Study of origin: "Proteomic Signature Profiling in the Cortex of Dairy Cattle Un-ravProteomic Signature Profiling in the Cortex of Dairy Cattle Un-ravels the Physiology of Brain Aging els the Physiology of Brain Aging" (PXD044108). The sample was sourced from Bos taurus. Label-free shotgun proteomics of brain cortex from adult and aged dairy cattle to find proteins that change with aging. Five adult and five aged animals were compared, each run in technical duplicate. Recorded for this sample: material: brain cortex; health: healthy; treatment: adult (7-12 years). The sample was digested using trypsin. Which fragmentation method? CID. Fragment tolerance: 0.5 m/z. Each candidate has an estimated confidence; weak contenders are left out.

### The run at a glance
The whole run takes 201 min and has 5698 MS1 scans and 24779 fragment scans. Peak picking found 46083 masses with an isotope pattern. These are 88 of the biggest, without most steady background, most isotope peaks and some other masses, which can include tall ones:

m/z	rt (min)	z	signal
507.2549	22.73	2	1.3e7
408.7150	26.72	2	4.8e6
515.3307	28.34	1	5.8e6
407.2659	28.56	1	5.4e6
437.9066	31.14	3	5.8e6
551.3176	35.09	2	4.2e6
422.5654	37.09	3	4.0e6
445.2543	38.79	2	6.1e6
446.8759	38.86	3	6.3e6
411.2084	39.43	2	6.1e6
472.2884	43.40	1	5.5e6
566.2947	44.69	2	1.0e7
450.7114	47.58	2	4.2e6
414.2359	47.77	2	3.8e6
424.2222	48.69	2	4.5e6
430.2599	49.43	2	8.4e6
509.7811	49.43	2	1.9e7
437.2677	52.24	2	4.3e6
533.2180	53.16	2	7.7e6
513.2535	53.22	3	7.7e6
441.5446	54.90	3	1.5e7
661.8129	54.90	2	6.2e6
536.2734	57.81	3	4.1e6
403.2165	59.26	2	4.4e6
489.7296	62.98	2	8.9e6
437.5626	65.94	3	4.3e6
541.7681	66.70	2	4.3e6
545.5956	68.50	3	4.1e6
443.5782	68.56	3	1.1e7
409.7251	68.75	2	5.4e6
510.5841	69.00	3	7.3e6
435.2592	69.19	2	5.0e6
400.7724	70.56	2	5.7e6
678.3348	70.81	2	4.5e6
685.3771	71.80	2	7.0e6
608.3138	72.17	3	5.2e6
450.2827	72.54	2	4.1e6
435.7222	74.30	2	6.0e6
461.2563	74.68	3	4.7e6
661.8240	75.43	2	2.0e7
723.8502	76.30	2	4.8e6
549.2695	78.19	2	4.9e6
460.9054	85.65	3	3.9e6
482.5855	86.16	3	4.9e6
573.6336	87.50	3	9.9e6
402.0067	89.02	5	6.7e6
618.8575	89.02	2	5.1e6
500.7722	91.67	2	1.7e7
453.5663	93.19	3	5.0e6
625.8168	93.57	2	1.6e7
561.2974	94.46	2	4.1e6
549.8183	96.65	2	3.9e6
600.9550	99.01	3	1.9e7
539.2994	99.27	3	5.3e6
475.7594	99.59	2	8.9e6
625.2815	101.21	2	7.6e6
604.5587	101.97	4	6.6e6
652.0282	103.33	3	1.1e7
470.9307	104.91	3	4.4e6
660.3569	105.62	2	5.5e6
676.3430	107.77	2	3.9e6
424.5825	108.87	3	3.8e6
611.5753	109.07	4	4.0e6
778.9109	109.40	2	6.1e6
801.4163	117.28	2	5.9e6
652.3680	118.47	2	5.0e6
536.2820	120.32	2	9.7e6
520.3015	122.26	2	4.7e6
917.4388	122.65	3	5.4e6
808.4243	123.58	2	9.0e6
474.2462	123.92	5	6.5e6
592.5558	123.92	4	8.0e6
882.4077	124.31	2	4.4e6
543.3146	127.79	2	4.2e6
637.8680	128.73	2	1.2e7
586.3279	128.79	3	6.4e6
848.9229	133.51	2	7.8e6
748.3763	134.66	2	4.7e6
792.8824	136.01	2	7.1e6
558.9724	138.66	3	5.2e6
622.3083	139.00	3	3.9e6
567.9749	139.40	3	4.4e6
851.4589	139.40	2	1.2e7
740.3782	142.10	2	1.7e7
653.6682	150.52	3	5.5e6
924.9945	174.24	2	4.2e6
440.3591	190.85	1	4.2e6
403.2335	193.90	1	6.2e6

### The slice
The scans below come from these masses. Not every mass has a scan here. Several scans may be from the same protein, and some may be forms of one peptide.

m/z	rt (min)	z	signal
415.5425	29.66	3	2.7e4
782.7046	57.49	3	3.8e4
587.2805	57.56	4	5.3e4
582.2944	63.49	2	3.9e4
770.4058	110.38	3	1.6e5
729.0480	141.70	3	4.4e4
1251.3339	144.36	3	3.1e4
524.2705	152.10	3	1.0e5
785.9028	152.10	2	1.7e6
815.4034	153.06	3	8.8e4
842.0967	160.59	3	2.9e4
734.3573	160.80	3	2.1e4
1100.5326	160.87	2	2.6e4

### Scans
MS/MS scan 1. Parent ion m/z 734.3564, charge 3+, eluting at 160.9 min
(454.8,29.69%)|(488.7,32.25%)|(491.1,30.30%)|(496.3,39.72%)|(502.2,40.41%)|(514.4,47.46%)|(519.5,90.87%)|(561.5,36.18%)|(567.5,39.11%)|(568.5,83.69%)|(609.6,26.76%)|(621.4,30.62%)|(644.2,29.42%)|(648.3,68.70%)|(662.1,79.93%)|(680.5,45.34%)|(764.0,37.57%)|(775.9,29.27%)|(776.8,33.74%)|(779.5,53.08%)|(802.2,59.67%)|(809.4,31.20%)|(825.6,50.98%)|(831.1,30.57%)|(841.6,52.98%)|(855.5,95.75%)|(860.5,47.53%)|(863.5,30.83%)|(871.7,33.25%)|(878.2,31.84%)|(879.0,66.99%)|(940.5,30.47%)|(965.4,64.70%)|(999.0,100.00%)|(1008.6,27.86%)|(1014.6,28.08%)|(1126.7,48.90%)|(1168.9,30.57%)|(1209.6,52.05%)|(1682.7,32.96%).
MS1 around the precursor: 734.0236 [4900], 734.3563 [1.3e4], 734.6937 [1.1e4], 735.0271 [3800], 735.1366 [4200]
Proposed sequence: SPESLPSPAVEDIVMEWEGK via the M+1 peak, high
Matched peaks: 496.3 -> b5-H2O or y8²⁺, 514.4 -> b5, 519.5 -> y4, 609.6 -> y10-H2O²⁺, 648.3 -> y5, 662.1 -> b13²⁺, 776.8 -> b15²⁺, 779.5 -> y6, 841.6 -> b16²⁺, 965.4 -> b10, 999.0 -> b18²⁺, 1008.6 -> y18²⁺, 1209.6 -> b12

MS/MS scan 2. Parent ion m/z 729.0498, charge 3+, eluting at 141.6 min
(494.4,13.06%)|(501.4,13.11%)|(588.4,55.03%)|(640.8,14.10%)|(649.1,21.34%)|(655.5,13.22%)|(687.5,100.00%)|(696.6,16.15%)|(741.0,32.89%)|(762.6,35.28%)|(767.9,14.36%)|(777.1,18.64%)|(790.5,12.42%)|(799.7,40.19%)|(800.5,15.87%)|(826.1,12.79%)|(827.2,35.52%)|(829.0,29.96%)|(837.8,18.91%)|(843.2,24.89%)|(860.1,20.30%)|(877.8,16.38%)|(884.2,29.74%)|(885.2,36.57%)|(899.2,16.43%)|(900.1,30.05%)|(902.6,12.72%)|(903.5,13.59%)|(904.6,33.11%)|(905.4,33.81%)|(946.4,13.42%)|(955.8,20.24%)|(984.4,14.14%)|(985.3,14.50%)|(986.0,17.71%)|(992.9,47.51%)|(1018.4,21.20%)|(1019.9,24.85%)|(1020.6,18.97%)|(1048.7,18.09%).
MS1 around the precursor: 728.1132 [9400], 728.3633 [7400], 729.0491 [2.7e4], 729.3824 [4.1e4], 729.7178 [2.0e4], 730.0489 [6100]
Proposed sequence: GLSPEEAESLSVLSVVSPDAAK, low
Matched peaks: 501.4 -> y5, 588.4 -> y6, 687.5 -> y7, 741.0 -> b15-H2O²⁺, 790.5 -> b16-H2O²⁺, 799.7 -> b16²⁺

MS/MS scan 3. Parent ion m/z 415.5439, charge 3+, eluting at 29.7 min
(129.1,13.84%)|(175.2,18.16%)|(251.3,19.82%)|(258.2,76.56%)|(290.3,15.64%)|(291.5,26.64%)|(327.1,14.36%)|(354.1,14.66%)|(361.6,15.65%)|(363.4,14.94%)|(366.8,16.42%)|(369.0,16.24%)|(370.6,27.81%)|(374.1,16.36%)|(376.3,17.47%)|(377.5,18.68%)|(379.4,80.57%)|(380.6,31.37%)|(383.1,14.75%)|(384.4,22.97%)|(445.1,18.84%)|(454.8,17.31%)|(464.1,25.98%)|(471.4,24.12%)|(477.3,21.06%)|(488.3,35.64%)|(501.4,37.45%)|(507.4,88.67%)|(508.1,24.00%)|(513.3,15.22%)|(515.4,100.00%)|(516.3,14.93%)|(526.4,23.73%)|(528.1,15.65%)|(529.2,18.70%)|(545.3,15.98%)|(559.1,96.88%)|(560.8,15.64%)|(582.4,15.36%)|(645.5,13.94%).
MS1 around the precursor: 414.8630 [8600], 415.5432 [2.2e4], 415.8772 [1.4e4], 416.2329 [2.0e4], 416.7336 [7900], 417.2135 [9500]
Proposed sequence: KDEDLEPKDR, very high
Matched peaks: 175.2 -> y1, 258.2 -> y4²⁺, 290.3 -> y2, 379.4 -> y6²⁺, 488.3 -> b4, 501.4 -> y8²⁺, 515.4 -> y4, 516.3 -> y4+i, 559.1 -> y9²⁺

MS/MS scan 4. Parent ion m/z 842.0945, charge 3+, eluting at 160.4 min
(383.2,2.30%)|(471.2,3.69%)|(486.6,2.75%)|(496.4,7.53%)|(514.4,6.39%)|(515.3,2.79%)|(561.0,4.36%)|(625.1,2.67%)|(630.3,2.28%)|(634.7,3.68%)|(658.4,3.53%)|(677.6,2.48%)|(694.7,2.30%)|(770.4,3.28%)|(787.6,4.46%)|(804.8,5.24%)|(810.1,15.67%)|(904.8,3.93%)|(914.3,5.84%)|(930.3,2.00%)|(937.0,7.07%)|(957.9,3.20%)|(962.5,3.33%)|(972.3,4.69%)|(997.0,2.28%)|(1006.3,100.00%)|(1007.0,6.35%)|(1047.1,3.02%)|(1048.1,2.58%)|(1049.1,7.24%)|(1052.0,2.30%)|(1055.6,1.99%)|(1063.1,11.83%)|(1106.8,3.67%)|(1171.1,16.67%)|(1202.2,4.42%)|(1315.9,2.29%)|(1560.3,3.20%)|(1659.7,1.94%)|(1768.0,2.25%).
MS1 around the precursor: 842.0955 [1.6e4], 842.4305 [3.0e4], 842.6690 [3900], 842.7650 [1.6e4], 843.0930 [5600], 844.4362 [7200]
Proposed sequence: SPESLPSPAVEDIVMEWEGKVPK, high
Matched peaks: 471.2 -> y4, 486.6 -> y8²⁺, 658.4 -> y11²⁺, 904.8 -> y16-H2O²⁺, 972.3 -> y8, 997.0 -> y18-H2O²⁺, 1006.3 -> y18²⁺

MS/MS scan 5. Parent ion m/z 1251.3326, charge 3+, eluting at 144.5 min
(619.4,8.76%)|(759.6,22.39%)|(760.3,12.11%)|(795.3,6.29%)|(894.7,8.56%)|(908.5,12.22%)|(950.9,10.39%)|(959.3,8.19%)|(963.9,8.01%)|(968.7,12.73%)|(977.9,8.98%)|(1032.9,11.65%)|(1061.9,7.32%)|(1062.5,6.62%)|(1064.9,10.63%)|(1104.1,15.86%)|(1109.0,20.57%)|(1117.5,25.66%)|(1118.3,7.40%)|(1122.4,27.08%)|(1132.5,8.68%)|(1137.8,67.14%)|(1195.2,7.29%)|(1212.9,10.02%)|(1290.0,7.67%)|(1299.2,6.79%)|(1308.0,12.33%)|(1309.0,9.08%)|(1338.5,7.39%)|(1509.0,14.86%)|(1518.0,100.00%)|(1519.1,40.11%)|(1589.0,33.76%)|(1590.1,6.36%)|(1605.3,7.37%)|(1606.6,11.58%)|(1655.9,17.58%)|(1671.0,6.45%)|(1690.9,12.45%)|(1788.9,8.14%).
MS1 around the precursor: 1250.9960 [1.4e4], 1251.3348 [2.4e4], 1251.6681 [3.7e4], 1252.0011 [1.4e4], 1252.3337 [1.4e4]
Proposed sequence: DEKPLPLDTAEEGLPSTAAQVAPPSVPGLEAEVPVVK via the M+1 peak, low / DEKPLPLDTAEEGLPSTAAQ(deam)VAPPSVPGLEAEVPVVK, very low
Matched peaks for the leading candidate: 759.6 -> y15²⁺, 795.3 -> y16²⁺, 908.5 -> y18²⁺ or b8, 968.7 -> b19²⁺, 1032.9 -> b20²⁺, 1064.9 -> y22-H2O²⁺, 1117.5 -> b22²⁺, 1122.4 -> y23²⁺, 1137.8 -> y11, 1212.9 -> y36³⁺, 1308.0 -> b26²⁺, 1509.0 -> b14, 1518.0 -> y15, 1519.1 -> y15+i, 1589.0 -> y16, 1590.1 -> y16+i, 1671.0 -> y17-NH3

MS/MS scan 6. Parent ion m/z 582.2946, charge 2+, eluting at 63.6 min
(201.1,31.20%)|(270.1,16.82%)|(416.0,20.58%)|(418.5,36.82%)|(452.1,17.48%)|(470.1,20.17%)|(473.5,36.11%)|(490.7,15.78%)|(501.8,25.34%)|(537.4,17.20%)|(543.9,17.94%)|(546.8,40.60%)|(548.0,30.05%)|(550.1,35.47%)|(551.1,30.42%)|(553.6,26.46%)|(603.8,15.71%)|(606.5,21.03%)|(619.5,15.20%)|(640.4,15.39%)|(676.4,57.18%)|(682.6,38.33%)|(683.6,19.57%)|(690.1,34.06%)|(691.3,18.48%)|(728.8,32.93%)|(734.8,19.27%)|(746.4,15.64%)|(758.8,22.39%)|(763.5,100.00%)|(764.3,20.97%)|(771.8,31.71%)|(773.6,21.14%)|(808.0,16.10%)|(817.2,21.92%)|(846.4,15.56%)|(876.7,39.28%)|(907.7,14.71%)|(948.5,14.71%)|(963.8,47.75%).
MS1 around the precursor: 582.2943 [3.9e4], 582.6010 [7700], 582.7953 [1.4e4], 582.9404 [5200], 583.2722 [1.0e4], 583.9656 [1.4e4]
Proposed sequence: SLSLSEESPSK, very high
Matched peaks: 201.1 -> b2, 270.1 -> b3-H2O, 418.5 -> y4, 676.4 -> y6, 746.4 -> b7 or y7-NH3, 763.5 -> y7, 764.3 -> y7+i, 876.7 -> y8, 963.8 -> y9

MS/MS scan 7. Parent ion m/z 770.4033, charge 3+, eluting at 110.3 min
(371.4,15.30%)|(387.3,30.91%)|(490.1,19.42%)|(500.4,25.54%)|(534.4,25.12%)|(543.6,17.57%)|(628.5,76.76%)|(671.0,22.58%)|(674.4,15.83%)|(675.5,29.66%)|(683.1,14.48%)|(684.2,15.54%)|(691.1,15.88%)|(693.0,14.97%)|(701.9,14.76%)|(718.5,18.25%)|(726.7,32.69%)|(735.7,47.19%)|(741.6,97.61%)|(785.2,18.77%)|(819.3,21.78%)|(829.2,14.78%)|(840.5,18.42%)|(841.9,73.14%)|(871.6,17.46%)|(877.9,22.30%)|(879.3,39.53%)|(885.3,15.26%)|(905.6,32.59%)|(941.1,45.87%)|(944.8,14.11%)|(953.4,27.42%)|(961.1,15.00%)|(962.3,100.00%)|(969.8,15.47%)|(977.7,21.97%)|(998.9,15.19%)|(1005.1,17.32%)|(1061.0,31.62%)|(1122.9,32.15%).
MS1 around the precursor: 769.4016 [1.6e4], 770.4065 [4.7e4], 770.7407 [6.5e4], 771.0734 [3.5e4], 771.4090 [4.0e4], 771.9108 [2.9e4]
Proposed sequence: TSLQELGEPQKEEVLQIPDR, high
Matched peaks: 371.4 -> y6²⁺, 387.3 -> y3, 500.4 -> y4, 628.5 -> y5, 671.0 -> b12²⁺, 726.7 -> y12²⁺, 735.7 -> b13²⁺, 741.6 -> y6, 785.2 -> b14²⁺, 840.5 -> y7 or b8-H2O, 841.9 -> b15²⁺, 905.6 -> b16²⁺, 962.3 -> b17²⁺, 969.8 -> y8, 1061.0 -> y18²⁺

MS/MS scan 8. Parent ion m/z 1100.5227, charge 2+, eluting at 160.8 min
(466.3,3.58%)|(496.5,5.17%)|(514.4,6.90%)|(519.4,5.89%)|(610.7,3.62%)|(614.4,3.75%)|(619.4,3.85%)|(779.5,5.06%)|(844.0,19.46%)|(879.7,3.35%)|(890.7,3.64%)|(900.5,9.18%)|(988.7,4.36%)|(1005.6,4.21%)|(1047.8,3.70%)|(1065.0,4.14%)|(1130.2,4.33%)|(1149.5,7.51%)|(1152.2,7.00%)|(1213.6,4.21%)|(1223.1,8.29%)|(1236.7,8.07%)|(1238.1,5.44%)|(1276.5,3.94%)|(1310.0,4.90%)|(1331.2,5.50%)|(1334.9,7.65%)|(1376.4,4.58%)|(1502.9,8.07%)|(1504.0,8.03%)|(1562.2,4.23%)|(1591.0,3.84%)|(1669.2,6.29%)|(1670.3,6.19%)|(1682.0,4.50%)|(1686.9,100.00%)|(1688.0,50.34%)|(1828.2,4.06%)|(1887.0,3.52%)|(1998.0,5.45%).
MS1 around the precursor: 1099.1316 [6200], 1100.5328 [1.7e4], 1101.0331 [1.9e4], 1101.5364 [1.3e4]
Proposed sequence: SPESLPSPAVEDIVMEWEGK, high
Matched peaks: 496.5 -> b5-H2O, 514.4 -> b5, 519.4 -> y4, 779.5 -> y6, 844.0 -> y15²⁺, 900.5 -> y16²⁺, 1334.9 -> y11, 1502.9 -> y13, 1504.0 -> y13+i, 1682.0 -> b16, 1686.9 -> y15, 1688.0 -> y15+i, 1887.0 -> y17, 1998.0 -> y18-H2O

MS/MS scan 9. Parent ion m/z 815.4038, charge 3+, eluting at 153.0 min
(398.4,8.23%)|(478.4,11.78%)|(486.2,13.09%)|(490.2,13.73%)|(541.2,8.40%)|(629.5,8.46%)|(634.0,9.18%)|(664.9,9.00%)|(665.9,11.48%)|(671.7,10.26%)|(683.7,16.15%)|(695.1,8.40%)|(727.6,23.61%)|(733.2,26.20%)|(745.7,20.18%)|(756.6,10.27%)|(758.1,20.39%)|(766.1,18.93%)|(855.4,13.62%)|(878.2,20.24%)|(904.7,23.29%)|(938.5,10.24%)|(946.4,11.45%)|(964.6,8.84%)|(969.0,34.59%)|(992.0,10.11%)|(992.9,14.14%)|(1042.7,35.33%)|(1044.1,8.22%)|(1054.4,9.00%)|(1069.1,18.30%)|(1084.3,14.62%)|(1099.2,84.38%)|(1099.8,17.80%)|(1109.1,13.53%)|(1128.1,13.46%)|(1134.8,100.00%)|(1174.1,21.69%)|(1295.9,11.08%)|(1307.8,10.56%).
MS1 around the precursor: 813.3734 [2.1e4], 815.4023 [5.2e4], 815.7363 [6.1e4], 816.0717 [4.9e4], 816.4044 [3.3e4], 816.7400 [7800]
Proposed sequence: MDLTAKELAEEKETAFEFLASA, high
Matched peaks: 855.4 -> y8, 904.7 -> b16²⁺, 938.5 -> y9-H2O, 969.0 -> b17²⁺, 992.9 -> y18²⁺, 1042.7 -> b18²⁺, 1099.2 -> b19²⁺, 1099.8 -> y20²⁺, 1134.8 -> b20²⁺

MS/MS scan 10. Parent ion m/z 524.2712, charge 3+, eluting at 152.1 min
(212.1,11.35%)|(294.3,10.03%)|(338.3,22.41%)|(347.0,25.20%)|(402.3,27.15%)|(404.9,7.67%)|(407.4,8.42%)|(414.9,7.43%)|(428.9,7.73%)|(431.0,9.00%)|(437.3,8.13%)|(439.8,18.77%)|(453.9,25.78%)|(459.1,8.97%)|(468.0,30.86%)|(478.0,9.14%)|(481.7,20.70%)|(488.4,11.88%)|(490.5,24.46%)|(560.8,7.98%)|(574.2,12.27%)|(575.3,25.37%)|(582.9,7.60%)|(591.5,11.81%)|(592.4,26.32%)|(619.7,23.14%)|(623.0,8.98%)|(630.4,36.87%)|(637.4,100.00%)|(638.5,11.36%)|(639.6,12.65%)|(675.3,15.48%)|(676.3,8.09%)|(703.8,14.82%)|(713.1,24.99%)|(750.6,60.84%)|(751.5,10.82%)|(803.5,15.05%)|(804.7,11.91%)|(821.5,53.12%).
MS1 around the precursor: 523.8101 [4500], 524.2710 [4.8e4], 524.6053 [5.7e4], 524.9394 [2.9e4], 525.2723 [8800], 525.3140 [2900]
Proposed sequence: FC(cam)NGLTQIETLFK, very high
Matched peaks: 294.3 -> y2, 338.3 -> b6-H2O²⁺, 402.3 -> b7-H2O²⁺, 407.4 -> y3, 439.8 -> y7²⁺, 468.0 -> b8²⁺, 490.5 -> y8²⁺, 575.3 -> b5-NH3 or y10²⁺, 582.9 -> b10²⁺, 592.4 -> b5, 630.4 -> b11-H2O²⁺, 637.4 -> y5, 638.5 -> y5+i, 639.6 -> b11²⁺, 750.6 -> y6, 751.5 -> y6+i, 821.5 -> b7

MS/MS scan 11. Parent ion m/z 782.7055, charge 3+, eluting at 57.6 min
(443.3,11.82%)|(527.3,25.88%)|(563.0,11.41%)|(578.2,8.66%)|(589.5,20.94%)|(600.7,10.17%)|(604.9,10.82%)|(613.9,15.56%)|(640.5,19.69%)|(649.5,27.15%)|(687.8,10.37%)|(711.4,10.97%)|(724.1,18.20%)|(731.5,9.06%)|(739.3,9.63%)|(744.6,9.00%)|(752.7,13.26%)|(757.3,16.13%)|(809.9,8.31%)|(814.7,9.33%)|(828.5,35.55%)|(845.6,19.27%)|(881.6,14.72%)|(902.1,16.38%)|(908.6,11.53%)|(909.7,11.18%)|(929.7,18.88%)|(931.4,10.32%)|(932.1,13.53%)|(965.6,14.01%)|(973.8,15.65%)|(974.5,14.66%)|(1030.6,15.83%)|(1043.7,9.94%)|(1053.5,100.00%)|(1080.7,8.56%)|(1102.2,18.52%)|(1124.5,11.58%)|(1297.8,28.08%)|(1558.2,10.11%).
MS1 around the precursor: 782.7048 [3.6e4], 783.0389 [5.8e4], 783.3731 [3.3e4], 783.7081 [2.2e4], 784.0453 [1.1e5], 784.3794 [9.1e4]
Proposed sequence: DTALEQKDQASEGKDEDLEPK, high
Matched peaks: 640.5 -> b6-H2O, 687.8 -> b13²⁺, 744.6 -> y20³⁺, 828.5 -> y7-NH3, 845.6 -> y7, 931.4 -> b17²⁺, 973.8 -> y8 or y17²⁺, 1030.6 -> y9

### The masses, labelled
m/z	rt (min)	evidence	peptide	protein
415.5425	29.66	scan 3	KDEDLEPKDR	MAP1A
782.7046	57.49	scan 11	DTALEQKDQASEGKDEDLEPK	MAP1A
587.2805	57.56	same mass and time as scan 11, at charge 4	DTALEQKDQASEGKDEDLEPK	MAP1A
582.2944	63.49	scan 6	SLSLSEESPSK	MAP1A
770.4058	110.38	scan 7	TSLQELGEPQKEEVLQIPDR	MAP1A
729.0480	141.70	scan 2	GLSPEEAESLSVLSVVSPDAAK (uncertain)	MAP1A, if the peptide is right
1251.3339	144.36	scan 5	DEKPLPLDTAEEGLPSTAAQVAPPSVPGLEAEVPVVK via the M+1 peak (only a guess)	MAP1A, if the peptide is right
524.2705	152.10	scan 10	FC(cam)NGLTQIETLFK	CKB
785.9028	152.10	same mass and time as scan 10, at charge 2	FC(cam)NGLTQIETLFK	CKB
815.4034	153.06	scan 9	MDLTAKELAEEKETAFEFLASA	MDH1
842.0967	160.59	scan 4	SPESLPSPAVEDIVMEWEGKVPK	MAP1A
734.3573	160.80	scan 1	SPESLPSPAVEDIVMEWEGK via the M+1 peak	MAP1A
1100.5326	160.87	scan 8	SPESLPSPAVEDIVMEWEGK	MAP1A

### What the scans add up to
- Scans 1, 3, 4, 6, 7, 8 and 11: 6 peptides of Microtubule associated protein 1A (MAP1A, A0A3Q1M9Z4). These scans cover residues 1355-1374, 1428-1438, 1558-1580, 1666-1675 and 1737-1757 of its 3122 residues. Scans 2 and 5 may belong here too.